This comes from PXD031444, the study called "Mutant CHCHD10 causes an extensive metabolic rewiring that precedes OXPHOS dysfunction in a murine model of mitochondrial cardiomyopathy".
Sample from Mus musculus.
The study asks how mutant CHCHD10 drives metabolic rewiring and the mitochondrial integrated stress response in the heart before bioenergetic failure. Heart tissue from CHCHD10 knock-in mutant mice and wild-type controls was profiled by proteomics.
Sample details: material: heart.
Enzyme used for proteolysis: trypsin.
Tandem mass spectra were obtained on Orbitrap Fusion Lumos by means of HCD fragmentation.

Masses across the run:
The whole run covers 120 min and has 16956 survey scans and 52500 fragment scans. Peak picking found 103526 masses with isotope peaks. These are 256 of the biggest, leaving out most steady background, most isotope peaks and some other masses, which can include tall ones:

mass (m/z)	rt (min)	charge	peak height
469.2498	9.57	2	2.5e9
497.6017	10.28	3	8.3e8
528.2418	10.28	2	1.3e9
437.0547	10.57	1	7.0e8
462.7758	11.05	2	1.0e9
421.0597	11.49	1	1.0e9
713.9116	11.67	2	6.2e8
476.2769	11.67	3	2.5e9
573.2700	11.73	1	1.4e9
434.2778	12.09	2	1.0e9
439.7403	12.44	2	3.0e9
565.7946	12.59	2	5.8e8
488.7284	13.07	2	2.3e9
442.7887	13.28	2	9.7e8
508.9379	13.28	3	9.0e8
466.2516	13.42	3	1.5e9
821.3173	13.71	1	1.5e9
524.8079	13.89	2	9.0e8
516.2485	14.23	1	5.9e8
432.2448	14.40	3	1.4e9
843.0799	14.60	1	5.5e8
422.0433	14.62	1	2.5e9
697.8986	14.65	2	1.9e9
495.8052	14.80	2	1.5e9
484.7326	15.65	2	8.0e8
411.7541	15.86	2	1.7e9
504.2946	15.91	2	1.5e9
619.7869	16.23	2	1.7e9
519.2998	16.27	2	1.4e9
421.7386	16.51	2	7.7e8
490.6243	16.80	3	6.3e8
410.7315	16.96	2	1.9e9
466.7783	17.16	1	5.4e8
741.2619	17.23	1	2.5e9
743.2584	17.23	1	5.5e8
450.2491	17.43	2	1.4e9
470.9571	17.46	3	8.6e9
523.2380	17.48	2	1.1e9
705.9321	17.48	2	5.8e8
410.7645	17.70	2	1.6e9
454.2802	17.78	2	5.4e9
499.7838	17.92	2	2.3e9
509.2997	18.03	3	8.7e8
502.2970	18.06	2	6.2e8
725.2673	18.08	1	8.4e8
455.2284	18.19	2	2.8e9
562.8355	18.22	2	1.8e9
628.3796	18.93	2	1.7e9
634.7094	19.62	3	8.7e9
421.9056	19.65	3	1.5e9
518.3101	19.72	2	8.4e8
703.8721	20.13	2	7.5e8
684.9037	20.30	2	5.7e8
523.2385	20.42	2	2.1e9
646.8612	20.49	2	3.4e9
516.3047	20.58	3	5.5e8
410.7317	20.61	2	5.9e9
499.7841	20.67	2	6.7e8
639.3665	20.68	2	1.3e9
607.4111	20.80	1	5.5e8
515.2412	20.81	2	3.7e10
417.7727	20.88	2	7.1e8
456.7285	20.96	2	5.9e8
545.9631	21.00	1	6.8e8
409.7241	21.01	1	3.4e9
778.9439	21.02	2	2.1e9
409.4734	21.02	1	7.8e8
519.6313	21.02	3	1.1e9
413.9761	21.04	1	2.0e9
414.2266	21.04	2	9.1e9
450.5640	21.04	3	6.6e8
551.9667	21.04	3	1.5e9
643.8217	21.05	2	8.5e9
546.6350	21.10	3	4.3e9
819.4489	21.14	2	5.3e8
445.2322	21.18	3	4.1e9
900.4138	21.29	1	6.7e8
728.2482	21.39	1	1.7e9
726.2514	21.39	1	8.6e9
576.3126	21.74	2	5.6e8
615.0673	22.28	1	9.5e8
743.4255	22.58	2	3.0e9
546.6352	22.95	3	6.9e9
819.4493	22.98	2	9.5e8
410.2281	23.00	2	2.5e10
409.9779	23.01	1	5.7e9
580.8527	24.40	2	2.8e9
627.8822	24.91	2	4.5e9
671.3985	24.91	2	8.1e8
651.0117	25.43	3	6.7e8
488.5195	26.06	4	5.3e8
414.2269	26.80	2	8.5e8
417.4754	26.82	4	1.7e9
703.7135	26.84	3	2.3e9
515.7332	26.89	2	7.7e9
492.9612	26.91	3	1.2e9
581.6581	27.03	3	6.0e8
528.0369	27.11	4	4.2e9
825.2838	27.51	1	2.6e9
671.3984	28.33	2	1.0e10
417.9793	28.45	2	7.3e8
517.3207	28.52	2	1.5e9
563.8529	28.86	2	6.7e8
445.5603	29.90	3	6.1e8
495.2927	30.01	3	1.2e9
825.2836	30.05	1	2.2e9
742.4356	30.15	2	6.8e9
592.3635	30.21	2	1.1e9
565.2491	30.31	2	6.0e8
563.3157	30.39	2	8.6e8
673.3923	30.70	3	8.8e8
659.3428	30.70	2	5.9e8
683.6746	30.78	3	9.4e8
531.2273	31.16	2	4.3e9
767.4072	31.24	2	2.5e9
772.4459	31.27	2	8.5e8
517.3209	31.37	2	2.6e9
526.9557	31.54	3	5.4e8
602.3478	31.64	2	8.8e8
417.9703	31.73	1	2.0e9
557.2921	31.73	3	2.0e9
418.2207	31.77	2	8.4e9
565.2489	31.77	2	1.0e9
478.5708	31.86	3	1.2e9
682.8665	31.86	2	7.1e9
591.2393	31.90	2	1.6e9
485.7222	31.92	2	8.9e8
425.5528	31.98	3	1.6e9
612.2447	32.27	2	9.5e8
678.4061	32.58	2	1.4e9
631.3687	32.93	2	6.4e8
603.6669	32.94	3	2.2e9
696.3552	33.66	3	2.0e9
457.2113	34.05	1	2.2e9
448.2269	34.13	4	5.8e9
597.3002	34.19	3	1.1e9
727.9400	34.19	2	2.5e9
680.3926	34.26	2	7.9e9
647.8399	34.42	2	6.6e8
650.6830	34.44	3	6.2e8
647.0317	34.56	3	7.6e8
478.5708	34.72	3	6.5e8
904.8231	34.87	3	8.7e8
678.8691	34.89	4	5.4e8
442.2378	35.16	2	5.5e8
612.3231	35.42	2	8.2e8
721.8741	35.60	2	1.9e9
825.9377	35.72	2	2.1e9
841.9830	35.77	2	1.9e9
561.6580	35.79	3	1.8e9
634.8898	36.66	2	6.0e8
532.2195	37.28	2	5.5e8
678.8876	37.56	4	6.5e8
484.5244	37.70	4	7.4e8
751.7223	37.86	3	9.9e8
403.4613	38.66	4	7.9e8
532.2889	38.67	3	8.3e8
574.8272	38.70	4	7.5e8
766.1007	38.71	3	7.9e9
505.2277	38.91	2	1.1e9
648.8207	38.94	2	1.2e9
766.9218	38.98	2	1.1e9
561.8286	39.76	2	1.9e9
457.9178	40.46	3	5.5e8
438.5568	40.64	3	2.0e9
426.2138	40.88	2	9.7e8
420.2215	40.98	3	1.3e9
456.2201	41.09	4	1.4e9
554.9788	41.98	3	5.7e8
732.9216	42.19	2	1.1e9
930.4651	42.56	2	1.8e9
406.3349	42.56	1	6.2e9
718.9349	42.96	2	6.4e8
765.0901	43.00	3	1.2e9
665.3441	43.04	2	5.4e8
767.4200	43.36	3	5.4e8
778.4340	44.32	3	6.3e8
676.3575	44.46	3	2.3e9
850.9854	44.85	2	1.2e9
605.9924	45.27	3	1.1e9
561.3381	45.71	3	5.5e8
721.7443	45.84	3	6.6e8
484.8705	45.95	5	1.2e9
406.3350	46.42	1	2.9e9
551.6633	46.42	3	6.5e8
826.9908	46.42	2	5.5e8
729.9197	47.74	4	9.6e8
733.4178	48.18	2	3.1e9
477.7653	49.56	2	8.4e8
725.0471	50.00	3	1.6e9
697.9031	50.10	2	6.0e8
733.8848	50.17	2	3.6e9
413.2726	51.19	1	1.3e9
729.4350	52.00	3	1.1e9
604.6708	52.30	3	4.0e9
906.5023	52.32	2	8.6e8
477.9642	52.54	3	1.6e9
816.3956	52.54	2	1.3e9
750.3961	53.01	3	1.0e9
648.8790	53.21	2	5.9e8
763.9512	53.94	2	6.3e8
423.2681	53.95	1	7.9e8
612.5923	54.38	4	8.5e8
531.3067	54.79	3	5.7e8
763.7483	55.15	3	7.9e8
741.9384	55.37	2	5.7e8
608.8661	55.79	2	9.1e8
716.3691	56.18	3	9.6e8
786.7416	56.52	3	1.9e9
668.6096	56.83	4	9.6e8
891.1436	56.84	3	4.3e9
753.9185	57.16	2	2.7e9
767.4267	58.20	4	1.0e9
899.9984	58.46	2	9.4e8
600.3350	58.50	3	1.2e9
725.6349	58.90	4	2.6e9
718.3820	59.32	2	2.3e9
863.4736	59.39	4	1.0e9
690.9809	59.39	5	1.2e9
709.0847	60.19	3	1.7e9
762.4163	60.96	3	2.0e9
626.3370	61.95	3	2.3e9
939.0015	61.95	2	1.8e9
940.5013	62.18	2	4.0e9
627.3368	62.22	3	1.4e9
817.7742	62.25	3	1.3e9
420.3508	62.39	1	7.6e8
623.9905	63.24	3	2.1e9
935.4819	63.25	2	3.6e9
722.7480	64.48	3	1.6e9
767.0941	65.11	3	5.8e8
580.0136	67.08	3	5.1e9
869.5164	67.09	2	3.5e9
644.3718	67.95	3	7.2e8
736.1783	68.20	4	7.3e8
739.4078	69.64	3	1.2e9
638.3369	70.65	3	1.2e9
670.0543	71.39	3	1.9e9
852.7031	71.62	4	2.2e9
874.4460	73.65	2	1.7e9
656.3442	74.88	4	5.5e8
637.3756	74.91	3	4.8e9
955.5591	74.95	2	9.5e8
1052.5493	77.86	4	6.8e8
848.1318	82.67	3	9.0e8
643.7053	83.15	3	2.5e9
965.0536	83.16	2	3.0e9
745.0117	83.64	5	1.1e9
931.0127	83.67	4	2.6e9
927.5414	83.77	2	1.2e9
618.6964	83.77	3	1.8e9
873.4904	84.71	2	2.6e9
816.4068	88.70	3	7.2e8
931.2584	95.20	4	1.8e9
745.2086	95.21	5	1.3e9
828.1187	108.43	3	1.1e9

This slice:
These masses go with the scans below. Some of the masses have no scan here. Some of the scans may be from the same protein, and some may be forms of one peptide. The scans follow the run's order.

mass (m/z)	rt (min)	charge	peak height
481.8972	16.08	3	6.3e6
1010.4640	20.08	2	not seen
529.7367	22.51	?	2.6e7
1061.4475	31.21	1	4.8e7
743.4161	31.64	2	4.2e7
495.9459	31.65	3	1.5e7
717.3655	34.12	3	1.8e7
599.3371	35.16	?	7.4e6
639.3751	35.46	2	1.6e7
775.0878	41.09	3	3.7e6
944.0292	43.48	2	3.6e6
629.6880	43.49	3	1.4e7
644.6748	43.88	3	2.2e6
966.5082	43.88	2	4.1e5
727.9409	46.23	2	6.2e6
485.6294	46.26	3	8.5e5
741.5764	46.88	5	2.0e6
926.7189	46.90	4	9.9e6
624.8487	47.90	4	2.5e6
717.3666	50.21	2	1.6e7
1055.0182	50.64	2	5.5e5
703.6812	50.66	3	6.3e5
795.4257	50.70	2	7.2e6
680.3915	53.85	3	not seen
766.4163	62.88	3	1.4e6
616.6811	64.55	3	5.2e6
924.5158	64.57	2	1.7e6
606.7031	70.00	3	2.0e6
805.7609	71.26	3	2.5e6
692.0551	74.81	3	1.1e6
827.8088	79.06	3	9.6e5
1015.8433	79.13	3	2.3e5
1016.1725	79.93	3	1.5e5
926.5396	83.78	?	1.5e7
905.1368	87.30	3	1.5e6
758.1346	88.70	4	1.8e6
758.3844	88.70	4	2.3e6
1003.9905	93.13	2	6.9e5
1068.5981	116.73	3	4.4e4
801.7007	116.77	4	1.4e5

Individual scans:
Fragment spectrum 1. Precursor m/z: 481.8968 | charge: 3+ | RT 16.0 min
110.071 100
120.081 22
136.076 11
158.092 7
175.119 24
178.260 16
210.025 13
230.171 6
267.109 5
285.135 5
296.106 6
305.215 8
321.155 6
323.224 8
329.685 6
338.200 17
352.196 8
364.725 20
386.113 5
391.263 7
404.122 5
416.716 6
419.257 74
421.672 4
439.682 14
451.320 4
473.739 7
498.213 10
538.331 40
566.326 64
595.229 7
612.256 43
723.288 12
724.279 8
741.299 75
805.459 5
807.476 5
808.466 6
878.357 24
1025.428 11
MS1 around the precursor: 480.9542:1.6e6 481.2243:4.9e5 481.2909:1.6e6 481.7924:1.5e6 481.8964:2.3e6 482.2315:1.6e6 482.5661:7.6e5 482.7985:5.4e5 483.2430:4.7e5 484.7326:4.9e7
Proposed sequence: (+304.21)-NFHENC(+57.02)YR (prob. 99%)
From: Filamin-binding LIM protein 1 (Fblim1, Q71FD7)
Marked peaks:
- immonium H, 110.071
- y5, 741.299
- b1, 419.257
- b2, 566.326
- y4, 612.256
- a2, 538.331
- y6, 878.357
- y1, 175.119
- immonium F, 120.081
- y6^2, 439.682
- y5-H2O, 723.288
- immonium Y, 136.076
- y7, 1025.428
- y3, 498.213
- intact tag, 305.215
- y5-NH3, 724.279
- b3^2, 352.196
- y4-NH3, 595.229
- a1, 391.263
- b5^2, 473.739
- y1-NH3, 158.092
- y2-NH3, 321.155
- b4^2, 416.716
- int. HE, 267.109
- int. ENC(+57.02)-H2O, 386.113
- int. FH, 285.135
- int. ENC(+57.02), 404.122

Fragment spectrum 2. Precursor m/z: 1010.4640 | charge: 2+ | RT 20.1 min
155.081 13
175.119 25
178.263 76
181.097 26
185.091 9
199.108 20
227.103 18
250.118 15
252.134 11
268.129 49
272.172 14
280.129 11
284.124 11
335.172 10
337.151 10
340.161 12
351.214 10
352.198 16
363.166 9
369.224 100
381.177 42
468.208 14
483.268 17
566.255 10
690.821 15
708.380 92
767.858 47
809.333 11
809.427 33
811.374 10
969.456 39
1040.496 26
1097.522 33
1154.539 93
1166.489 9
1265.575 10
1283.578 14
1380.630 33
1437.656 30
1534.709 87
Proposed sequence: (+42.01)-ASPTSPGPEGGAC(+57.02)TPQNPPR (prob. 99%)
From: Isoform 2 of Ankyrin-2 (Ank2, Q8C8R3-2)
Marked peaks:
- y3, 369.224
- y11, 1154.539
- y6, 708.380
- y15, 1534.709
- y15^2, 767.858
- b4-H2O, 381.177
- y8, 969.456
- y13, 1380.630
- y7, 809.427
- y10, 1097.522
- y14, 1437.656
- y9, 1040.496
- int. PT-H2O, 181.097
- y1, 175.119
- int. PT, 199.108
- int. PE, 227.103
- y4, 483.268
- y3-NH3, 352.198
- y13^2, 690.821
- y12, 1283.578
- y2, 272.172
- b5-H2O, 468.208
- int. PG, 155.081
- int. PQN, 340.161
- int. PGP, 252.134
- b3-H2O, 280.129
- int. GPE, 284.124
- y12-H2O, 1265.575
- y16^2, 811.374
- y3-H2O, 351.214
- int. SP, 185.091

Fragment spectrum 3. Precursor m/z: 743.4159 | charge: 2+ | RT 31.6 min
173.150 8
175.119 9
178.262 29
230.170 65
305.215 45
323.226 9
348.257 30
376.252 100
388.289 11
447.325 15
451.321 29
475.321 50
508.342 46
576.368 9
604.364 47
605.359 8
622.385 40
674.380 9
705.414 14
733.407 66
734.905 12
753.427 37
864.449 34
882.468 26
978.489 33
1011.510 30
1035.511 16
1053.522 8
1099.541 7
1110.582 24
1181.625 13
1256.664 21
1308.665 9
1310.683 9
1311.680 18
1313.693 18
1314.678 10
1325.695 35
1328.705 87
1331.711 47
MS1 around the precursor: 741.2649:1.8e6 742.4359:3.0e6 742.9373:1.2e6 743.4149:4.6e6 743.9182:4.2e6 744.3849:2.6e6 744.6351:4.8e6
Proposed sequence: (+304.21)-AVEEMNGK(+304.21) (prob. 99%)
From: Polyadenylate-binding protein (Pabpc4, Q6PHQ9)
Marked peaks:
- b1, 376.252
- b4, 733.407
- b2, 475.321
- b3, 604.364
- y2, 508.342
- intact tag, 305.215
- y3, 622.385
- y4, 753.427
- b5, 864.449
- b6, 978.489
- a1, 348.257
- y6, 1011.510
- y1, 451.321
- y5, 882.468
- y7, 1110.582
- b7, 1035.511
- a2, 447.325
- a4, 705.414
- precursor-NH3^2, 734.905
- a3, 576.368
- y3-NH3, 605.359

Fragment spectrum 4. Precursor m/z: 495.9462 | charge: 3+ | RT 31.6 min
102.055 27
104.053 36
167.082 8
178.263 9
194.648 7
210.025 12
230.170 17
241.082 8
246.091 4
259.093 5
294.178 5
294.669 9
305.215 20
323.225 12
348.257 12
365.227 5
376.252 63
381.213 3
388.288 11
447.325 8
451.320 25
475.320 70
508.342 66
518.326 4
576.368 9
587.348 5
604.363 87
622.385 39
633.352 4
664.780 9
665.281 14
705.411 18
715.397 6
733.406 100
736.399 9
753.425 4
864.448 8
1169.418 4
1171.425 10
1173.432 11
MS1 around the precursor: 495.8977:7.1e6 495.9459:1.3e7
Same neutral mass as scan 3, in a different charge state and at about the same time. The peaks in common include that scan's b2, b3, b4, b5, y1, y2, y3 and y4.
Proposed sequence: (+304.21)-AVEEMNGK(+304.21) (prob. 99%)
From: Polyadenylate-binding protein (Pabpc4, Q6PHQ9)
Marked peaks:
- b4, 733.406
- b3, 604.363
- b2, 475.320
- y2, 508.342
- b1, 376.252
- y3, 622.385
- immonium M, 104.053
- immonium E, 102.055
- y1, 451.320
- intact tag, 305.215
- a4, 705.411
- a1, 348.257
- y4-NH3, 736.399
- a3, 576.368
- b5, 864.448
- int. EE-H2O, 241.082
- a2, 447.325
- b4-H2O, 715.397
- int. EE, 259.093
- int. MN, 246.091
- y4, 753.425

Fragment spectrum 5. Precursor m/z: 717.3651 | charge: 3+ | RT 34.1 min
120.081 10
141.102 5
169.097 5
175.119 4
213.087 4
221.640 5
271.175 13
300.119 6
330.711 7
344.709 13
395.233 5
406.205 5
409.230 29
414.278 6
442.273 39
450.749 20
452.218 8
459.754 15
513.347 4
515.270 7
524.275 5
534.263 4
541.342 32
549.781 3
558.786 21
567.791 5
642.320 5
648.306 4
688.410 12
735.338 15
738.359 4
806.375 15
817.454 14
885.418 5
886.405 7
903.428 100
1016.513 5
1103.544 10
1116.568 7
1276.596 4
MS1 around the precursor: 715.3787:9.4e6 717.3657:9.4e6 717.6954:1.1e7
Proposed sequence: (+304.21)-HVFETESLPASNQSSGR (prob. 99%)
From: Xin actin-binding repeat-containing protein 1 (Xirp1, O70373)
Marked peaks:
- y9, 903.428
- b1, 442.273
- b2, 541.342
- b4^2, 409.230
- b7-H2O^2, 558.786
- b5-H2O^2, 450.749
- y8, 806.375
- y7, 735.338
- b5^2, 459.754
- b4, 817.454
- b2^2, 271.175
- b3^2, 344.709
- b3, 688.410
- y11, 1103.544
- immonium F, 120.081
- y9^2, 452.218
- y9-NH3, 886.405
- b7-H2O, 1116.568
- b6-H2O^2, 515.270
- a1, 414.278
- b1^2, 221.640
- y9-H2O, 885.418
- b6^2, 524.275
- b7^2, 567.791
- y10, 1016.513
- int. PA-CO, 141.102
- y4, 406.205
- int. PA, 169.097
- y6, 648.306
- a2, 513.347
- y5, 534.263
- y1, 175.119

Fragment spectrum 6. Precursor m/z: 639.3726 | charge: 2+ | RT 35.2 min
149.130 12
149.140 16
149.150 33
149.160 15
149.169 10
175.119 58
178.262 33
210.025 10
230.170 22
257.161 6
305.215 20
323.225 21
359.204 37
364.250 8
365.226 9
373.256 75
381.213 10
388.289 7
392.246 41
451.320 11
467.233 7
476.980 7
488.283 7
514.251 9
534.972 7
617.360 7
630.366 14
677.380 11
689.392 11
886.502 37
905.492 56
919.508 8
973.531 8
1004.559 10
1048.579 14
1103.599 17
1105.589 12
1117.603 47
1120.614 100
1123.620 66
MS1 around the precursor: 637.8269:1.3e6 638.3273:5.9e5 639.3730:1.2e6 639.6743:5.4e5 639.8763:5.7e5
Proposed sequence: (+304.21)-SPSTIDVVR (prob. 90%)
From: Xin actin-binding repeat-containing protein 1 (Xirp1, O70373)
Marked peaks:
- y3, 373.256
- y1, 175.119
- b6, 905.492
- b1, 392.246
- y8, 886.502
- intact tag, 305.215
- precursor-H2O^2, 630.366
- b4, 677.380
- b7, 1004.559
- int. PSTID, 514.251
- a1, 364.250
- y4, 488.283
- y2-NH3, 257.161

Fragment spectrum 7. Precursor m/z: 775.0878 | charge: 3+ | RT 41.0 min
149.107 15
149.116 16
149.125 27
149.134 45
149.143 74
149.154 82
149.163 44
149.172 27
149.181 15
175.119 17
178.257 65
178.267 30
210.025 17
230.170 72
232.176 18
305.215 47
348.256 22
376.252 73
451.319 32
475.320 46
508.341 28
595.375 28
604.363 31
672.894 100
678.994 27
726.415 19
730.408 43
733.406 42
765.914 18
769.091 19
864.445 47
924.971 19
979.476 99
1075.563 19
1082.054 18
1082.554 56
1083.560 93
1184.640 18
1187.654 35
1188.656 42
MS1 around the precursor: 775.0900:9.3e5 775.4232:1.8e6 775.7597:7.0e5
Compared with scan 3, the neutral mass is about 837.42 Da heavier. The peaks in common include scan 3's b1, b2, b3, b4, b5, y1 and y2.
Proposed sequence: (+304.21)-AVEEMN(+0.98)GK(+304.21)EMSGK(+304.21) (prob. 99%)
From: Polyadenylate-binding protein (Pabpc4, Q6PHQ9)
Marked peaks:
- y7^2, 672.894
- b6, 979.476
- b1, 376.252
- intact tag, 305.215
- b5, 864.445
- b2, 475.320
- y8^2, 730.408
- b4, 733.406
- y1, 451.319
- b3, 604.363
- y2, 508.341
- y3, 595.375
- a1, 348.256
- y4, 726.415
- y11^2, 924.971
- precursor-H2O^3, 769.091

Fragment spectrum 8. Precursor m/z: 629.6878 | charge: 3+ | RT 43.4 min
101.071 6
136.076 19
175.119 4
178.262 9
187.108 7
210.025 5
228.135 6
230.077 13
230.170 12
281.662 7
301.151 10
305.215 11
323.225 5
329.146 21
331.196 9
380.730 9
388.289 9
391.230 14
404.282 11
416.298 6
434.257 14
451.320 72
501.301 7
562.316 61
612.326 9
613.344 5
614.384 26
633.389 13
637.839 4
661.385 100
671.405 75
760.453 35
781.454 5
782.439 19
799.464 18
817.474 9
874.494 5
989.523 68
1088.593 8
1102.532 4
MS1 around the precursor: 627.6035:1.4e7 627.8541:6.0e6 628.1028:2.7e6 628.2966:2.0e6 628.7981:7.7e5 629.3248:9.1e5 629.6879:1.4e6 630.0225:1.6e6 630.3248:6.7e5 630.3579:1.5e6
Proposed sequence: (+304.21)-EQVVGGDVQGYK(+304.21) (prob. 99%)
From: Xin actin-binding repeat-containing protein 1 (Xirp1, O70373)
Marked peaks:
- b3, 661.385
- y3, 671.405
- y1, 451.320
- b7, 989.523
- b2, 562.316
- b4, 760.453
- y2, 614.384
- int. VGGD, 329.146
- immonium Y, 136.076
- y4-NH3, 782.439
- y4, 799.464
- b1, 434.257
- a3, 633.389
- int. GGD, 230.077
- intact tag, 305.215
- b5, 817.474
- b8, 1088.593
- int. QV, 228.135
- immonium Q, 101.071
- b6, 874.494
- y4-H2O, 781.454

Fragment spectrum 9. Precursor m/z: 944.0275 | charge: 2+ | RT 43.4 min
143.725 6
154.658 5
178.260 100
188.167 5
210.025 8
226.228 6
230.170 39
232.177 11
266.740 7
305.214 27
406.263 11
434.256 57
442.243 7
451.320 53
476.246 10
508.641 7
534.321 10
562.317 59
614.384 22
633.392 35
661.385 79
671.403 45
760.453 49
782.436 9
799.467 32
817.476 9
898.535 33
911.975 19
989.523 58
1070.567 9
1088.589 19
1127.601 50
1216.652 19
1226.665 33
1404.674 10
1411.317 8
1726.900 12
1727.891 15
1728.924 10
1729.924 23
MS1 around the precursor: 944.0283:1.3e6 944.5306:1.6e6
The same neutral mass as scan 8, at another charge and at about the same time. Shared peaks include that scan's b4, b5, b7, b8, y1, y2, y3 and y4.
Proposed sequence: (+304.21)-EQVVGGDVQGYK(+304.21) (prob. 99%)
From: Xin actin-binding repeat-containing protein 1 (Xirp1, O70373)
Marked peaks:
- b3, 661.385
- b2, 562.317
- b7, 989.523
- b1, 434.256
- y1, 451.320
- y8, 1127.601
- b4, 760.453
- y3, 671.403
- a3, 633.392
- y9, 1226.665
- y5, 898.535
- y4, 799.467
- intact tag, 305.214
- y2, 614.384
- b9, 1216.652
- b8, 1088.589
- a1, 406.263
- a2, 534.321
- y4-NH3, 782.436
- y7, 1070.567
- b5, 817.476

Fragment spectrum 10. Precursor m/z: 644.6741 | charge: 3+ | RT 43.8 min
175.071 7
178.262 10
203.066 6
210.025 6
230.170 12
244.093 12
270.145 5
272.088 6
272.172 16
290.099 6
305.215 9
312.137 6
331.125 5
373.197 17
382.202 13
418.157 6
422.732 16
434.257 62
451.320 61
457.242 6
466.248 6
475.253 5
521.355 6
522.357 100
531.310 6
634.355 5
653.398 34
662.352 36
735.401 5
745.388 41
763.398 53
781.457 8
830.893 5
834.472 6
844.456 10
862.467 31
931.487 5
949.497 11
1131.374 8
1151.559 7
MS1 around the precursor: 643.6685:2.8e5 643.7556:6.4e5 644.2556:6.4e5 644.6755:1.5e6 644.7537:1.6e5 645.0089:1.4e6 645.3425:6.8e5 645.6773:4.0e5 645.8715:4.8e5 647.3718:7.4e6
Proposed sequence: (+304.21)-EPMTVSSDQMAK(+304.21) (prob. 99%)
From: Carbonic anhydrase 3 (Ca3, P16015)
Marked peaks:
- y2, 522.357
- b1, 434.257
- y1, 451.320
- b4, 763.398
- b4-H2O, 745.388
- b3, 662.352
- y3, 653.398
- b5, 862.467
- int. DQ, 244.093
- b6, 949.497
- b5-H2O, 844.456
- intact tag, 305.215
- y4, 781.457
- b8, 1151.559
- int. SS, 175.071
- int. SSD-H2O, 272.088
- b2, 531.310
- a5, 834.472
- int. SD, 203.066
- int. SSDQ, 418.157
- int. SSD, 290.099
- int. SDQ, 331.125
- a3, 634.355
- a4, 735.401
- b6-H2O, 931.487

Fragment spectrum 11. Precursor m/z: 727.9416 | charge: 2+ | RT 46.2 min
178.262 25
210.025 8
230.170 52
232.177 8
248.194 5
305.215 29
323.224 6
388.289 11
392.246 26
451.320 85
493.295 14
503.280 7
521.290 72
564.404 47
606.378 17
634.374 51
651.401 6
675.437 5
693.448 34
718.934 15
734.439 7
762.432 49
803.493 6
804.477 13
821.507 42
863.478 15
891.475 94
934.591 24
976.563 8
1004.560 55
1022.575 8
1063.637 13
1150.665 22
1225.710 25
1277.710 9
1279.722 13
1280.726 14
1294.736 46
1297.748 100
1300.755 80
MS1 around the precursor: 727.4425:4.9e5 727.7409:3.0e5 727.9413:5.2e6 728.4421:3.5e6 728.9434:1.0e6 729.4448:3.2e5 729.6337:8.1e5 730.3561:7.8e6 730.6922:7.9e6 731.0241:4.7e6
Proposed sequence: (+304.21)-SEIQELK(+304.21) (prob. 99%)
From: Xin actin-binding repeat-containing protein 1 (Xirp1, O70373)
Marked peaks:
- b5, 891.475
- y1, 451.320
- b2, 521.290
- b6, 1004.560
- b3, 634.374
- b4, 762.432
- y2, 564.404
- y4, 821.507
- y3, 693.448
- intact tag, 305.215
- b1, 392.246
- y5, 934.591
- a3, 606.378
- precursor-H2O^2, 718.934
- a5, 863.478
- a2, 493.295
- y6, 1063.637
- y4-NH3, 804.477
- a6, 976.563
- a4, 734.439
- b2-H2O, 503.280
- y4-H2O, 803.493
- y3-H2O, 675.437

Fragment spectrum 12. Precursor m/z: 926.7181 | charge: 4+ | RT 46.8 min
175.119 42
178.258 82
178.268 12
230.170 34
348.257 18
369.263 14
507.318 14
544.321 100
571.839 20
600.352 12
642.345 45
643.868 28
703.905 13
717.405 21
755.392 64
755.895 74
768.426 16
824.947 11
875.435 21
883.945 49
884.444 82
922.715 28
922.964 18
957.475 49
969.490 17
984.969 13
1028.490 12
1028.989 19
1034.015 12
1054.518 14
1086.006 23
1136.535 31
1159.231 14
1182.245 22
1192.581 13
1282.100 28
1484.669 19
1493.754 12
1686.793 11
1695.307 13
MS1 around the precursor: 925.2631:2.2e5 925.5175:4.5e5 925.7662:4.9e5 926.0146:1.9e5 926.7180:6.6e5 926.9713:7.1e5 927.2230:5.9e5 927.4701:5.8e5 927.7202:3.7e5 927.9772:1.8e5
Proposed sequence: (+304.21)-K(+304.21)FEEGSFTNSSDQEPEGLRPSGGDVQAAR (prob. 99%)
From: Xin actin-binding repeat-containing protein 1 (Xirp1, O70373)
Marked peaks:
- y5, 544.321
- y17^2 M+1, 884.444
- y15^2 M+1, 755.895
- y15^2, 755.392
- y10, 957.475
- y17^2, 883.945
- y13^2, 642.345
- y1, 175.119
- b6^2, 643.868
- y17-NH3^2, 875.435
- b7^2, 717.405
- b4^2, 571.839
- y20^2 M+1, 1028.989
- b12^2, 969.490
- b1^2, 369.263
- b3^2, 507.318
- y19^2, 984.969
- b5^2, 600.352
- y20^2, 1028.490
- b9^2, 824.947

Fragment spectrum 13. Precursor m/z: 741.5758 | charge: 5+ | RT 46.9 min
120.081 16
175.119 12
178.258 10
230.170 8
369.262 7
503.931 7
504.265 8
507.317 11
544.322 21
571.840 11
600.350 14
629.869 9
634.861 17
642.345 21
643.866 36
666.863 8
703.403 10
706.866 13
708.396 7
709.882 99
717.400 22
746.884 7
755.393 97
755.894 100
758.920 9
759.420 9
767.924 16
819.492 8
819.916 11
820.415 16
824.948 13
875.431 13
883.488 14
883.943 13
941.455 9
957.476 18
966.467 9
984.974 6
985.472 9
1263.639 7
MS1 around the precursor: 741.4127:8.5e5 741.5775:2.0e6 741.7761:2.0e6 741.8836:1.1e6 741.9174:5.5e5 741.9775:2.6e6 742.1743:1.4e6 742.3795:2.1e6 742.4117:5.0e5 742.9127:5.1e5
The same neutral mass as scan 12, at another charge and at about the same time. Shared peaks include that scan's b9^2, y1, y5, y10, y13^2, y15^2, y17^2 and y19^2.
Proposed sequence: (+304.21)-K(+304.21)FEEGSFTNSSDQEPEGLRPSGGDVQAAR (prob. 99%)
From: Xin actin-binding repeat-containing protein 1 (Xirp1, O70373)
Marked peaks:
- y15^2 M+1, 755.894
- y15^2, 755.393
- b6^2, 643.866
- b7^2, 717.400
- y13^2, 642.345
- y5, 544.322
- y10, 957.476
- b6-H2O^2, 634.861
- immonium F, 120.081
- b8^2, 767.924
- y16^2 M+1, 820.415
- b5^2, 600.350
- y14^2, 706.866
- y17^2, 883.943
- b9^2, 824.948
- y17-NH3^2, 875.431
- y1, 175.119
- b4^2, 571.840
- b3^2, 507.317
- y16^2, 819.916
- y18^2, 941.455
- y19^2 M+1, 985.472
- b8-H2O^2 M+1, 759.420
- b8-H2O^2, 758.920
- y15^3 M+1, 504.265
- b1^2, 369.262
- y15-NH3^2, 746.884
- b7-H2O^2, 708.396
- y15^3, 503.931
- y19^2, 984.974

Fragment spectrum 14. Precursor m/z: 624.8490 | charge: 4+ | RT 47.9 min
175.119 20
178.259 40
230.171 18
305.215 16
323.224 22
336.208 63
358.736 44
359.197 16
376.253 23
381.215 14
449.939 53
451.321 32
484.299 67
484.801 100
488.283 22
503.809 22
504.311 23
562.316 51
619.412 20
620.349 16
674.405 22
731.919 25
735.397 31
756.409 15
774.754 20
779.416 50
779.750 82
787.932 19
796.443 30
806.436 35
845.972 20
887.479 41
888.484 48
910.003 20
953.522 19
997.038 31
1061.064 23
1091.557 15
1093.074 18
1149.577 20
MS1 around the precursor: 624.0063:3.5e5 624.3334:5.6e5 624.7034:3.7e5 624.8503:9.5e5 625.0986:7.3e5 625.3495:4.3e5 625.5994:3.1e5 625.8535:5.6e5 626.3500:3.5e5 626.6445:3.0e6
Proposed sequence: (+304.21)-AQSSGAVEDILDRENK(+304.21)R (prob. 99%)
From: BET1-like protein (Bet1l, O35153)
Marked peaks:
- y5^3, 336.208
- y8^3, 449.939
- b7-NH3, 888.484
- b6, 806.436
- b5, 735.397
- y15^2, 997.038
- y10^2, 796.443
- y9^2, 731.919
- b2, 504.311
- y16^2, 1061.064
- b1, 376.253
- y5^2, 503.809
- y9^3, 488.283
- y8^2, 674.405
- y13^2, 910.003
- y11^2, 845.972
- b9, 1149.577
- y1, 175.119
- b16^3, 774.754
- y14^2, 953.522
- y10-NH3^2, 787.932
- intact tag, 305.215
- precursor-H2O^4, 620.349

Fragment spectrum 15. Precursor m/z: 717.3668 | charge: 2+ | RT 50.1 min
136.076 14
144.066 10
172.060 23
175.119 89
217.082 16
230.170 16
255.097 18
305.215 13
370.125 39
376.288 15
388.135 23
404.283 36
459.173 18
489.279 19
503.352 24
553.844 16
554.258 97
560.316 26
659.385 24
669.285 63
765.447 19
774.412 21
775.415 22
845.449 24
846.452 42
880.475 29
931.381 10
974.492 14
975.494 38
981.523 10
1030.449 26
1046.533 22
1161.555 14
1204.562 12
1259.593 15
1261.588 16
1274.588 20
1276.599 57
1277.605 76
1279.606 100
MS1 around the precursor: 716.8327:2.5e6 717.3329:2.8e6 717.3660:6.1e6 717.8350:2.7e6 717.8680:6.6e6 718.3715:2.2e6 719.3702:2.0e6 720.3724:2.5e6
Proposed sequence: (+304.21)-VVFDDTYDR (prob. 99%)
From: Carbonic anhydrase 3 (Ca3, P16015)
Marked peaks:
- y4, 554.258
- y1, 175.119
- y5, 669.285
- b1, 404.283
- b5, 880.475
- y8, 1030.449
- b2, 503.352
- b4, 765.447
- a1, 376.288
- immonium Y, 136.076
- intact tag, 305.215
- y7, 931.381
- b6, 981.523

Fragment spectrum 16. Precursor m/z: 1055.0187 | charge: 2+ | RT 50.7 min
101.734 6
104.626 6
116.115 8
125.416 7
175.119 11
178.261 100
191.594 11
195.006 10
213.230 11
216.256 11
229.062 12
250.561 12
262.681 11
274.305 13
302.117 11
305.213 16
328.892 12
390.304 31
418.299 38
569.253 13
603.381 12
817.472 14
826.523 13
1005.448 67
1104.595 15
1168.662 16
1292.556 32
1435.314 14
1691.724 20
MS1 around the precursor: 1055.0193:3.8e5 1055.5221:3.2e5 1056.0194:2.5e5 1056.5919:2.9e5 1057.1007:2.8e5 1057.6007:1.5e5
Proposed sequence: (+304.21)-IANVDTADTATYYC(+57.02)AR (prob. 90%)
From: Immunoglobulin heavy variable 8-8 (Ighv8-8, A0A0A6YXQ0)
Marked peaks:
- y8, 1005.448
- b1, 418.299
- y11, 1292.556
- a1, 390.304
- y15, 1691.724
- intact tag, 305.213
- b8, 1104.595
- b5, 817.472
- y4, 569.253
- b3, 603.381
- y1, 175.119

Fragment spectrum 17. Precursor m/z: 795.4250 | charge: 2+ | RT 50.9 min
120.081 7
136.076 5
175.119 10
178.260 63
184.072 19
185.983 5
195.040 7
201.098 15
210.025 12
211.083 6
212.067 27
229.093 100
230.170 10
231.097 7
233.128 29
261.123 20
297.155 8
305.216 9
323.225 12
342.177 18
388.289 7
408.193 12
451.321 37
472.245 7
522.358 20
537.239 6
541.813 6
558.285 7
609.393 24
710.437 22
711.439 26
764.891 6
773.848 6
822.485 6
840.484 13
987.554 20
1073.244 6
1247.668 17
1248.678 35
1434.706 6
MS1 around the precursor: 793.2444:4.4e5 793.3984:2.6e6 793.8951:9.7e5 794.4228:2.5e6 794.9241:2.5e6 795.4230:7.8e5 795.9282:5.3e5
Proposed sequence: unassigned

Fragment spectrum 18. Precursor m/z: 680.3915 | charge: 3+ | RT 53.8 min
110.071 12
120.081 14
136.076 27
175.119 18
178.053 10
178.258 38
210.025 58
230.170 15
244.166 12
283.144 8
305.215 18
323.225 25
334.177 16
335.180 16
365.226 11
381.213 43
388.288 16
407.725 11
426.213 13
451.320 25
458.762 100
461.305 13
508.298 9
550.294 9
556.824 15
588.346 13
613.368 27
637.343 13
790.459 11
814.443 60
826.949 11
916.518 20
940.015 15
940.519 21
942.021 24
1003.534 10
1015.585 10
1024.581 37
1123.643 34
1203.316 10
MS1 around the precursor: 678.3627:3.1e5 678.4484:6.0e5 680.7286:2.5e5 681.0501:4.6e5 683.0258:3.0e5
Proposed sequence: (+304.21)-RPGSVDVPLPESNIVR (prob. 90%)
From: Galanin peptides (Gal, P47212)
Marked peaks:
- b6^2, 458.762
- y7, 814.443
- y9, 1024.581
- y10, 1123.643
- b9^2, 613.368
- b6, 916.518
- y1, 175.119
- intact tag, 305.215
- b8^2, 556.824
- y5, 588.346
- y7^2, 407.725
- b13^2, 826.949
- b7, 1015.585
- b7^2, 508.298

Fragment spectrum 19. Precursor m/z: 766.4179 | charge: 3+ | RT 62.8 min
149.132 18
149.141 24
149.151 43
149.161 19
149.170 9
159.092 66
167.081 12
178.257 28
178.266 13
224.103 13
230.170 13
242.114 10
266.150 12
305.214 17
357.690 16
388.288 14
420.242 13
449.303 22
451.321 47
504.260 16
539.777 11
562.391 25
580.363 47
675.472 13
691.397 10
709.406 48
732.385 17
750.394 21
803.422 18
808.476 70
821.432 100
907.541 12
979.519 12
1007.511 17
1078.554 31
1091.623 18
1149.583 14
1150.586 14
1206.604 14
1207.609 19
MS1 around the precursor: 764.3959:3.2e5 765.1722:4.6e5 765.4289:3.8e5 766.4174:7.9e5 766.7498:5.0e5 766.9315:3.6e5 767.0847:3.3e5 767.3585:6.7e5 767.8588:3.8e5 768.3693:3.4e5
Proposed sequence: (+304.21)-DVGSSAWAAGPSVVEEK(+304.21) (prob. 99%)
From: Serine/threonine-protein phosphatase 6 regulatory subunit 2 (Ppp6r2, Q8R3Q2)
Marked peaks:
- b6, 821.432
- y4, 808.476
- immonium W, 159.092
- y3, 709.406
- y1, 451.321
- y2, 580.363
- b8, 1078.554
- b5, 750.394
- b10 M+1, 1207.609
- y7, 1091.623
- b6-H2O, 803.422
- b7, 1007.511
- b5-H2O, 732.385
- intact tag, 305.214
- b10, 1206.604
- b9, 1149.583
- b9 M+1, 1150.586
- int. GPS-H2O, 224.103
- b1, 420.242
- y5, 907.541
- a7, 979.519
- y3-H2O, 691.397
- int. GPS, 242.114

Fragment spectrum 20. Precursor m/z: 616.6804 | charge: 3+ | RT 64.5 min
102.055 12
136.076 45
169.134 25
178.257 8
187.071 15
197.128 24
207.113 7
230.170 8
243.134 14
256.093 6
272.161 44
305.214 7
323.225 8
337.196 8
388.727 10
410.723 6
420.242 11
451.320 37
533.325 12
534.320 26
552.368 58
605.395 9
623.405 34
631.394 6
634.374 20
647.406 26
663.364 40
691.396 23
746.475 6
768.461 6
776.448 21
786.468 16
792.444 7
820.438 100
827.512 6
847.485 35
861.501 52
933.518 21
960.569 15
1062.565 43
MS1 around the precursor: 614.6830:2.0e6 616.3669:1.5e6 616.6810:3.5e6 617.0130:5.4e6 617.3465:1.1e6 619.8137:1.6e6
Proposed sequence: (+304.21)-DITGELEYATK(+304.21) (prob. 99%)
From: PITH domain-containing protein 1 (Pithd1, Q8BWR2)
Marked peaks:
- b5, 820.438
- y2, 552.368
- immonium Y, 136.076
- int. ITG, 272.161
- b7, 1062.565
- y1, 451.320
- y3, 623.405
- b4, 691.396
- b6, 933.518
- b3, 634.374
- y4, 786.468
- int. GE, 187.071
- int. EL, 243.134
- b2, 533.325
- immonium E, 102.055
- b1, 420.242
- y3-H2O, 605.395
- a5, 792.444
- intact tag, 305.214
- y4-H2O, 768.461

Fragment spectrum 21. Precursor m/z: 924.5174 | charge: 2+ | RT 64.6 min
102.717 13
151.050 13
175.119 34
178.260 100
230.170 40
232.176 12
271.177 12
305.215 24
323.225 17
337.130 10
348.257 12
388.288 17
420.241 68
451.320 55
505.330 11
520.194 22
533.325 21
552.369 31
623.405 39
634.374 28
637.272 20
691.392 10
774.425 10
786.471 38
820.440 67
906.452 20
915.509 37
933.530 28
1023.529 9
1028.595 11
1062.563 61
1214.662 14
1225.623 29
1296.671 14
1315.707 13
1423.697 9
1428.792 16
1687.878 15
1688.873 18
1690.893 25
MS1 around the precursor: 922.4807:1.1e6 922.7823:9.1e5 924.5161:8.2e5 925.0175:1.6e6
The same neutral mass as scan 20, at another charge and at about the same time. Recurring here: that scan's b4, b5, b6, b7, y1, y2, y3 and y4.
Proposed sequence: (+304.21)-DITGELEYATK(+304.21) (prob. 99%)
From: PITH domain-containing protein 1 (Pithd1, Q8BWR2)
Marked peaks:
- b1, 420.241
- b5, 820.440
- b7, 1062.563
- y1, 451.320
- y3, 623.405
- y4, 786.471
- y5, 915.509
- y2, 552.369
- b8, 1225.623
- b6, 933.530
- b3, 634.374
- intact tag, 305.215
- b2, 533.325
- y10, 1428.792
- b9, 1296.671
- y8, 1214.662
- y9, 1315.707
- y6, 1028.595
- a2, 505.330
- b4, 691.392

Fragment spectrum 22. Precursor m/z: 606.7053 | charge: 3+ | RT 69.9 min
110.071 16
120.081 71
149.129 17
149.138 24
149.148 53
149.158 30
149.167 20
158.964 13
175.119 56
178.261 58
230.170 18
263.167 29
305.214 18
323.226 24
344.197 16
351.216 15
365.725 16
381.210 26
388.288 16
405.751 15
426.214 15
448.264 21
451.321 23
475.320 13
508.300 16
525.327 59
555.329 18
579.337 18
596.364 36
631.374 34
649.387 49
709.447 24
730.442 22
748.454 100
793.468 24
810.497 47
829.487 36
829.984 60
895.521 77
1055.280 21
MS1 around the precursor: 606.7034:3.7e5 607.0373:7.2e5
Proposed sequence: (+304.21)-VASSVFITLAPPRR (prob. 99%)
From: Filamin-binding LIM protein 1 (Fblim1, Q71FD7)
Marked peaks:
- b5, 748.454
- b6, 895.521
- immonium F, 120.081
- y4, 525.327
- y1, 175.119
- b4, 649.387
- y7, 810.497
- y5, 596.364
- b4-H2O, 631.374
- y4^2, 263.167
- y6, 709.447
- y7-NH3, 793.468
- b5-H2O, 730.442
- intact tag, 305.214
- y5-NH3, 579.337
- y4-NH3, 508.300
- y7^2, 405.751
- int. PPR, 351.216
- b2, 475.320

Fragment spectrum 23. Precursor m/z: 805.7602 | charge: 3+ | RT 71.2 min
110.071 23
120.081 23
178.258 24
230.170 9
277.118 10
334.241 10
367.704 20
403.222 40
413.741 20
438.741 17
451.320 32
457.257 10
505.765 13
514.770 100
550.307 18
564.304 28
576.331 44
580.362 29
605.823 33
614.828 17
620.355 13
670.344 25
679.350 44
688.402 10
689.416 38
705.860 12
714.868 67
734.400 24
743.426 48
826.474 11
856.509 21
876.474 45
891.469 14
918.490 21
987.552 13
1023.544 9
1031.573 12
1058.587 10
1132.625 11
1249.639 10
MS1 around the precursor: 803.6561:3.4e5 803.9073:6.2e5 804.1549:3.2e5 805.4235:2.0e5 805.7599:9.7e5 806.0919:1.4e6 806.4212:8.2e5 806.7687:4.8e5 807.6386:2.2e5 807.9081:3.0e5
Proposed sequence: (+304.21)-VGDLHSDVTEAMLYEK(+304.21) (prob. 99%)
From: Polyadenylate-binding protein (Pabpc4, Q6PHQ9)
Marked peaks:
- b7^2, 514.770
- b11^2, 714.868
- y3, 743.426
- b3, 576.331
- b10^2, 679.350
- b4, 689.416
- b9-H2O^2, 605.823
- y1, 451.320
- y2, 580.362
- b8^2, 564.304
- b10-H2O^2, 670.344
- immonium H, 110.071
- y4, 856.509
- b5^2, 413.741
- b9^2, 614.828
- y5, 987.552
- b7-H2O^2, 505.765
- b11-H2O^2, 705.860
- b5, 826.474
- b6^2, 457.257
- y6, 1058.587

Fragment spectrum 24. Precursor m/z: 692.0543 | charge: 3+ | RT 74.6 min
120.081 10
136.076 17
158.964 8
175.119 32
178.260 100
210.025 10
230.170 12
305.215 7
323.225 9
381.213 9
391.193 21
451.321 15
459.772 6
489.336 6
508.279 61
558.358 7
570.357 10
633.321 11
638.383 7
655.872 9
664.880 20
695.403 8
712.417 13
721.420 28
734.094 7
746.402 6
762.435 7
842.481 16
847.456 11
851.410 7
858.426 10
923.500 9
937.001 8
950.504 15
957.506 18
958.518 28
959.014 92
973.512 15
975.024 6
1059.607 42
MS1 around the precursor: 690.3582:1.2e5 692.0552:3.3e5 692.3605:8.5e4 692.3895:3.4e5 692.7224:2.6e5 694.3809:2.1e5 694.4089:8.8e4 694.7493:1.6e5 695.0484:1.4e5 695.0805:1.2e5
Proposed sequence: (+304.21)-GPVREGDVLTLLESER (prob. 90%)
From: Small ribosomal subunit protein eS28 (Rps28, P62858)
Marked peaks:
- b7^2, 508.279
- y9, 1059.607
- y1, 175.119
- b11^2, 721.420
- y3, 391.193
- b10^2, 664.880
- b13^2, 842.481
- b11-H2O^2, 712.417
- y5, 633.321
- y7, 847.456
- b10-H2O^2, 655.872
- intact tag, 305.215
- b3, 558.358
- y6, 746.402

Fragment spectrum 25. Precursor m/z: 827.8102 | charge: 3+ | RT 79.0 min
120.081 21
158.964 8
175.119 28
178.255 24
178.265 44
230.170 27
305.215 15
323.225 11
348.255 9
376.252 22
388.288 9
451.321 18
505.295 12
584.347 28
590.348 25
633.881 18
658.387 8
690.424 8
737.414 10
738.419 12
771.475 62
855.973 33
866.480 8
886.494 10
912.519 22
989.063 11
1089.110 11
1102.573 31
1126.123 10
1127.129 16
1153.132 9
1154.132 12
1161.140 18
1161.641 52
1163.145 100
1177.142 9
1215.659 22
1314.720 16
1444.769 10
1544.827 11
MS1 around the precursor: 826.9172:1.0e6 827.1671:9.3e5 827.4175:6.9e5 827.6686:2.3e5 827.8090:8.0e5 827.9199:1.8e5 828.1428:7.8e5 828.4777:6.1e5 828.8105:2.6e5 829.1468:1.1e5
Proposed sequence: (+304.21)-AEK(+304.21)TEVLSEDLLQIER (prob. 99%)
From: Rho GTPase-activating protein 17 (Arhgap17, Q3UIA2)
Marked peaks:
- y6, 771.475
- b10^2, 855.973
- y9, 1102.573
- b5^2, 584.347
- y1, 175.119
- b11^2, 912.519
- b1, 376.252
- y10, 1215.659
- b6^2, 633.881
- y11, 1314.720
- intact tag, 305.215
- b2, 505.295
- y13, 1544.827
- y14^2, 989.063
- y7, 886.494
- a1, 348.255
- b7^2, 690.424
- y5, 658.387

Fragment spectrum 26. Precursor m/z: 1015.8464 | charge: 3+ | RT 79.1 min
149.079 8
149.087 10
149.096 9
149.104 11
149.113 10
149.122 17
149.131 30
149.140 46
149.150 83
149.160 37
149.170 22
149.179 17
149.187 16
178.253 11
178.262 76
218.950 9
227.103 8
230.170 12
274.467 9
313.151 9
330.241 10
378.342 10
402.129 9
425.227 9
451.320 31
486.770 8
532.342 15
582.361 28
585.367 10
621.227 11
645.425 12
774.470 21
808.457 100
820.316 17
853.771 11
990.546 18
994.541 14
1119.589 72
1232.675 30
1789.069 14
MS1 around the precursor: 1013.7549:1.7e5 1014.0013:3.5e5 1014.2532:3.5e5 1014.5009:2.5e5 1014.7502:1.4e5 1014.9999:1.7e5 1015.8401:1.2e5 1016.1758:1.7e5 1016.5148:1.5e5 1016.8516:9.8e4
Proposed sequence: (+304.21)-GLGLESEELPSQM(+15.99)SSADWPEMK(+304.21) (prob. 90%)
From: Alpha-methylacyl-CoA racemase (Amacr, O09174)
Marked peaks:
- y4, 808.457
- b8, 1119.589
- y1, 451.320
- b9, 1232.675
- y2, 582.361
- b5, 774.470
- b7, 990.546
- b3, 532.342
- y5, 994.541
- b4, 645.425
- int. PSQ, 313.151

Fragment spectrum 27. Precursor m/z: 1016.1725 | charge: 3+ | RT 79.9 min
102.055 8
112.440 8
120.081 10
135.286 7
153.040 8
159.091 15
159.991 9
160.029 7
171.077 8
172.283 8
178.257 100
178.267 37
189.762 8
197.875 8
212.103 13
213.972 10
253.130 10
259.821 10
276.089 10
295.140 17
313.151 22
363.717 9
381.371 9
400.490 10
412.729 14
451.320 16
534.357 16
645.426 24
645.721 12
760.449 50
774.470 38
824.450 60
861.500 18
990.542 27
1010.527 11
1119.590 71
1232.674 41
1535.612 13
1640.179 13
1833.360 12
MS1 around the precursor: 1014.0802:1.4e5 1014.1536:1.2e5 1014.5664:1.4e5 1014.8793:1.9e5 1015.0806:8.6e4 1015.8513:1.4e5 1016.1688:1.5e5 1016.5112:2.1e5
Proposed sequence: (+304.21)-GLGLESEELPSQMSSADWPEM(+15.99)K(+304.21) with an M+1 precursor (prob. 80%); (+304.21)-GLGLESEELPSQ(+0.98)MSSADWPEM(+15.99)K(+304.21) (prob. 5%)
A deamidated peptide is hard to tell from a heavier isotope of the unmodified one.
From: Alpha-methylacyl-CoA racemase (Amacr, O09174)
Marked peaks (best match):
- b8, 1119.590
- y4, 824.450
- y4-CH4SO, 760.449
- b9, 1232.674
- b5, 774.470
- b7, 990.542
- b4, 645.426
- int. PSQ, 313.151
- b6, 861.500
- int. PSQ-H2O, 295.140
- y2-CH4SO, 534.357
- y1, 451.320
- immonium W, 159.091
- y4^2, 412.729
- y5, 1010.527
- immonium E, 102.055

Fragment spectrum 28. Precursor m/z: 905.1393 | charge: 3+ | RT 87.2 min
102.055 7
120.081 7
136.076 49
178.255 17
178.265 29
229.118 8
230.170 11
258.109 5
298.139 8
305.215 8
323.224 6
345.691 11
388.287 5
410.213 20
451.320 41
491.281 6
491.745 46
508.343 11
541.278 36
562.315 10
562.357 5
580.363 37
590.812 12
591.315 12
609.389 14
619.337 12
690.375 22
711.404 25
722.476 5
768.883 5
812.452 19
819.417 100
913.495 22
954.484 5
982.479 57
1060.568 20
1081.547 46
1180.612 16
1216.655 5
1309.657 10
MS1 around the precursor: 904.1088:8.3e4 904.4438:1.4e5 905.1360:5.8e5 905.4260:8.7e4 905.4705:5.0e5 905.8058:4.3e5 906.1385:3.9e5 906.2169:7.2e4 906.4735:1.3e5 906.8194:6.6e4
Proposed sequence: (+304.21)-GEAGAEYVVESTGVFTTMEK(+304.21) (prob. 99%)
From: Glyceraldehyde-3-phosphate dehydrogenase (Gapdh, P16858)
Marked peaks:
- b6, 819.417
- b7, 982.479
- immonium Y, 136.076
- b8, 1081.547
- y1, 451.320
- y2, 580.363
- y3, 711.404
- b5, 690.375
- y5, 913.495
- y6, 1060.568
- y4, 812.452
- b9, 1180.612
- b4, 619.337
- b10, 1309.657
- b3, 562.315
- intact tag, 305.215
- int. VE, 229.118
- immonium F, 120.081
- immonium E, 102.055
- b2, 491.281
- y8, 1216.655
- y2-H2O, 562.357
- int. EAG, 258.109
- a7, 954.484

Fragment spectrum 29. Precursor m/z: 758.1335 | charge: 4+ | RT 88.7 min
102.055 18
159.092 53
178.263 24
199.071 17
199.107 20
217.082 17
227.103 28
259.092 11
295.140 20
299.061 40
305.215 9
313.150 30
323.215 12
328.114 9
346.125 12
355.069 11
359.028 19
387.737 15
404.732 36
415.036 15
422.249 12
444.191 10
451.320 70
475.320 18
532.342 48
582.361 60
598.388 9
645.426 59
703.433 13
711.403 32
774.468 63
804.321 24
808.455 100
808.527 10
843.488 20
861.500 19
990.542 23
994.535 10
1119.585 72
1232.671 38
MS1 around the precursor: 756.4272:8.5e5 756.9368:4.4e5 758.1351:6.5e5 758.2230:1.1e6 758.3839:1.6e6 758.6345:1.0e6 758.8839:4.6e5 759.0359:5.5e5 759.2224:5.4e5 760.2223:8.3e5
Compared with scan 26, this peptide measures about 16.01 Da lighter. Recurring here: that scan's b5, b7, b8, b9, y1, y2, y4 and y5.
Proposed sequence: (+304.21)-GLGLESEELPSQMSSADWPEMK(+304.21) (prob. 99%)
From: Alpha-methylacyl-CoA racemase (Amacr, O09174)
Marked peaks:
- y4, 808.455
- b8, 1119.585
- y1, 451.320
- b5, 774.468
- y2, 582.361
- b4, 645.426
- immonium W, 159.092
- b3, 532.342
- b9, 1232.671
- y4^2, 404.732
- y3, 711.403
- int. PSQ, 313.150
- int. PE, 227.103
- b7, 990.542
- int. PSQ-H2O, 295.140
- int. PE-CO, 199.107
- b6-H2O, 843.488
- b6, 861.500
- immonium E, 102.055
- b2, 475.320
- int. ES-H2O, 199.071
- int. ES, 217.082
- int. ESE, 346.125
- int. EE, 259.092
- y5, 994.535
- int. PSQM, 444.191
- int. ESE-H2O, 328.114
- intact tag, 305.215

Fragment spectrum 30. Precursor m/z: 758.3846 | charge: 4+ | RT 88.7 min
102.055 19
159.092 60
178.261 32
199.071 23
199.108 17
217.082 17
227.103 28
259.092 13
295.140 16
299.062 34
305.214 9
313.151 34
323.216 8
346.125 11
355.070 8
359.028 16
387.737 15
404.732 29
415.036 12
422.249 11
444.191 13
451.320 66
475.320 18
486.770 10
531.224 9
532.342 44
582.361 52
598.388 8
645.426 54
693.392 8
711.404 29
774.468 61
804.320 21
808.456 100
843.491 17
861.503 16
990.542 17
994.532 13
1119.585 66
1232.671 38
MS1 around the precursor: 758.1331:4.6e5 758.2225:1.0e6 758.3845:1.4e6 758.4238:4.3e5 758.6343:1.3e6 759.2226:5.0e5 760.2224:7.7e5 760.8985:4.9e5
Proposed sequence: (+304.21)-GLGLESEELPSQMSSADWPEMK(+304.21) with an M+1 precursor (prob. 98%)
From: Alpha-methylacyl-CoA racemase (Amacr, O09174)
Marked peaks:
- y4, 808.456
- y1, 451.320
- b8, 1119.585
- b5, 774.468
- immonium W, 159.092
- b4, 645.426
- y2, 582.361
- b3, 532.342
- b9, 1232.671
- int. PSQ, 313.151
- y4^2, 404.732
- y3, 711.404
- int. PE, 227.103
- int. ES-H2O, 199.071
- immonium E, 102.055
- b2, 475.320
- b6-H2O, 843.491
- b7, 990.542
- int. ES, 217.082
- int. PE-CO, 199.108
- b6, 861.503
- int. PSQ-H2O, 295.140
- y5, 994.532
- int. PSQM, 444.191
- int. EE, 259.092
- int. ESE, 346.125
- intact tag, 305.214
- int. PSQMS, 531.224
- y3-H2O, 693.392

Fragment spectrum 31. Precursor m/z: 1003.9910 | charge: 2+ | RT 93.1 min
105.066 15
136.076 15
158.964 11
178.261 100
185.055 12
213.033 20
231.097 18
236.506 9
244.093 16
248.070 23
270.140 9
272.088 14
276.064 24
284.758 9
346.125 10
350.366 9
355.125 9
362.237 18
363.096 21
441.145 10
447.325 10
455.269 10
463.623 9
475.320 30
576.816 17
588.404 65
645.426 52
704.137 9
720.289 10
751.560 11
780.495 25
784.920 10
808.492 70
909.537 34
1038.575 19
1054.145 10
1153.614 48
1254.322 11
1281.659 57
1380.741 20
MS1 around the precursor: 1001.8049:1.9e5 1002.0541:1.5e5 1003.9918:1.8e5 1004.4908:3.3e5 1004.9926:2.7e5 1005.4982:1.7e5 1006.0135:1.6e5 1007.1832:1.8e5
Proposed sequence: (+304.21)-GILGYTEDQVVSC(+57.02)DF (prob. 99%)
From: Glyceraldehyde-3-phosphate dehydrogenase (Gapdh, P16858)
Marked peaks:
- b5, 808.492
- b3, 588.404
- b9, 1281.659
- b4, 645.426
- b8, 1153.614
- b6, 909.537
- b2, 475.320
- a5, 780.495
- int. C(+57.02)D, 276.064
- int. SC(+57.02), 248.070
- int. SC(+57.02)D, 363.096
- b10, 1380.741
- b7, 1038.575
- int. TE, 231.097
- b1, 362.237
- int. DQ, 244.093
- immonium Y, 136.076
- y3, 441.145
- a2, 447.325
- int. TED, 346.125

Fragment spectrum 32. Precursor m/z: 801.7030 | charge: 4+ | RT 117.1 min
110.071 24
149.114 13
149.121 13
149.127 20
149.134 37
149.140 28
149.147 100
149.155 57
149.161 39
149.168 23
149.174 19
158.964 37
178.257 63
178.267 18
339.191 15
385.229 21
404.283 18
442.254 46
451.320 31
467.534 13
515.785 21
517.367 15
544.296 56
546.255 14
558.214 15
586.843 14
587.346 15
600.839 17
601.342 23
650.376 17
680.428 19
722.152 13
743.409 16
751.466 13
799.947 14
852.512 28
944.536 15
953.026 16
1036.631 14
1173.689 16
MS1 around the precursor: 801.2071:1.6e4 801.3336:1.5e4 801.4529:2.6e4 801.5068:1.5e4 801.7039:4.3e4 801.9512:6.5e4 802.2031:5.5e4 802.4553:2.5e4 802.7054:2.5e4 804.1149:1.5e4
Proposed sequence: (+304.21)-VIHDNFGIVEGLMTTVHAITATQK(+304.21) (prob. 99%)
From: Glyceraldehyde-3-phosphate dehydrogenase (Gapdh, P16858)
Marked peaks:
- b7^2, 544.296
- b5^2, 442.254
- y1, 451.320
- y5, 852.512
- immonium H, 110.071
- b8^2 M+1, 601.342
- b6^2, 515.785
- b4^2, 385.229
- y3, 680.428
- b1, 404.283
- b9^2, 650.376
- b8^2, 600.839
- b11^2, 743.409
- y15^2, 953.026
- y8, 1173.689
- b2, 517.367
- y8^2, 587.346
- y7, 1036.631
- b12^2, 799.947
- y4, 751.466

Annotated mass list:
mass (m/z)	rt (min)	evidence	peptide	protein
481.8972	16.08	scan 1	(+304.21)-NFHENC(+57.02)YR	Fblim1
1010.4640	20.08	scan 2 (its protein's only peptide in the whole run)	(+42.01)-ASPTSPGPEGGAC(+57.02)TPQNPPR	Ank2 (rests on one peptide)
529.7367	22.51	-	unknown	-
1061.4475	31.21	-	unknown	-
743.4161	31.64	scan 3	(+304.21)-AVEEMNGK(+304.21)	Pabpc4
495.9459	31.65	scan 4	(+304.21)-AVEEMNGK(+304.21)	Pabpc4
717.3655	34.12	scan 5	(+304.21)-HVFETESLPASNQSSGR	Xirp1
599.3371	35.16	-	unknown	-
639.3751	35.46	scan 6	(+304.21)-SPSTIDVVR	Xirp1
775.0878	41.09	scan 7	(+304.21)-AVEEMN(+0.98)GK(+304.21)EMSGK(+304.21)	Pabpc4
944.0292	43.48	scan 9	(+304.21)-EQVVGGDVQGYK(+304.21)	Xirp1
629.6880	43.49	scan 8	(+304.21)-EQVVGGDVQGYK(+304.21)	Xirp1
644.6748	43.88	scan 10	(+304.21)-EPMTVSSDQMAK(+304.21)	Ca3
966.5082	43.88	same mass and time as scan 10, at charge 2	(+304.21)-EPMTVSSDQMAK(+304.21)	Ca3
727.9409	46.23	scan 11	(+304.21)-SEIQELK(+304.21)	Xirp1
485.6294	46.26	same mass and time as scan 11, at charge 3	(+304.21)-SEIQELK(+304.21)	Xirp1
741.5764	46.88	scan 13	(+304.21)-K(+304.21)FEEGSFTNSSDQEPEGLRPSGGDVQAAR	Xirp1
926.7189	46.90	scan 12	(+304.21)-K(+304.21)FEEGSFTNSSDQEPEGLRPSGGDVQAAR	Xirp1
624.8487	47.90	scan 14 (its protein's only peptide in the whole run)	(+304.21)-AQSSGAVEDILDRENK(+304.21)R	Bet1l (rests on one peptide)
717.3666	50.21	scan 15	(+304.21)-VVFDDTYDR	Ca3
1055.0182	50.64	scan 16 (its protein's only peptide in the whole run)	(+304.21)-IANVDTADTATYYC(+57.02)AR	Ighv8-8 (rests on one peptide)
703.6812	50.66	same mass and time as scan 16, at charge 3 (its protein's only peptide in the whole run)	(+304.21)-IANVDTADTATYYC(+57.02)AR	Ighv8-8 (rests on one peptide)
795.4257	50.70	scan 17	unknown	-
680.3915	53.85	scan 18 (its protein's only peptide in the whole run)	(+304.21)-RPGSVDVPLPESNIVR	Gal (rests on one peptide)
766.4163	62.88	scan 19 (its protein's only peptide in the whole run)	(+304.21)-DVGSSAWAAGPSVVEEK(+304.21)	Ppp6r2 (rests on one peptide)
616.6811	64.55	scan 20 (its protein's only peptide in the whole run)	(+304.21)-DITGELEYATK(+304.21)	Pithd1 (rests on one peptide)
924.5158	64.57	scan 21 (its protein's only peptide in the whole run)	(+304.21)-DITGELEYATK(+304.21)	Pithd1 (rests on one peptide)
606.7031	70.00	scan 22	(+304.21)-VASSVFITLAPPRR	Fblim1
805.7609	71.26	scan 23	(+304.21)-VGDLHSDVTEAMLYEK(+304.21)	Pabpc4
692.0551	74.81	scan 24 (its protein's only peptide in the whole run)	(+304.21)-GPVREGDVLTLLESER	Rps28 (rests on one peptide)
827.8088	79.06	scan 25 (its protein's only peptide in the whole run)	(+304.21)-AEK(+304.21)TEVLSEDLLQIER	Arhgap17 (rests on one peptide)
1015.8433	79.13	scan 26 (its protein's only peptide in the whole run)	(+304.21)-GLGLESEELPSQM(+15.99)SSADWPEMK(+304.21)	Amacr (rests on one peptide)
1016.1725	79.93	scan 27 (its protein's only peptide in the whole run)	(+304.21)-GLGLESEELPSQMSSADWPEM(+15.99)K(+304.21) with an M+1 precursor (uncertain)	Amacr (rests on one peptide)
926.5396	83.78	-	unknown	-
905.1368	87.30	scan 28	(+304.21)-GEAGAEYVVESTGVFTTMEK(+304.21)	Gapdh
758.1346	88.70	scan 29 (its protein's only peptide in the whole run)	(+304.21)-GLGLESEELPSQMSSADWPEMK(+304.21)	Amacr (rests on one peptide)
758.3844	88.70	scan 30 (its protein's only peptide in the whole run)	(+304.21)-GLGLESEELPSQMSSADWPEMK(+304.21) with an M+1 precursor	Amacr (rests on one peptide)
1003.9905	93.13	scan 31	(+304.21)-GILGYTEDQVVSC(+57.02)DF	Gapdh
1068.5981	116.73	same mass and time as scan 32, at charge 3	(+304.21)-VIHDNFGIVEGLMTTVHAITATQK(+304.21)	Gapdh
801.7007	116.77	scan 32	(+304.21)-VIHDNFGIVEGLMTTVHAITATQK(+304.21)	Gapdh

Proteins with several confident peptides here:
- Scans 1 and 22: 2 peptides of Filamin-binding LIM protein 1 (Fblim1, Q71FD7). These scans cover residues 9-22 and 329-336 of its 375 residues.
- Scans 3, 4, 7 and 23: 3 peptides of Polyadenylate-binding protein (Pabpc4, Q6PHQ9). These scans cover residues 15-30 and 247-259 of its 660 residues.
- Scans 5, 6, 8, 9, 11, 12 and 13: 5 peptides of Xin actin-binding repeat-containing protein 1 (Xirp1, O70373). These scans cover residues 129-157, 219-225, 506-517, 531-539 and 665-681 of its 1129 residues.
- Scans 10 and 15: 2 peptides of Carbonic anhydrase 3 (Ca3, P16015). These scans cover residues 68-76 and 213-224 of its 260 residues.
- Scans 28, 31 and 32: 3 peptides of Glyceraldehyde-3-phosphate dehydrogenase (Gapdh, P16858). These scans cover residues 86-105, 161-184 and 270-284 of its 333 residues.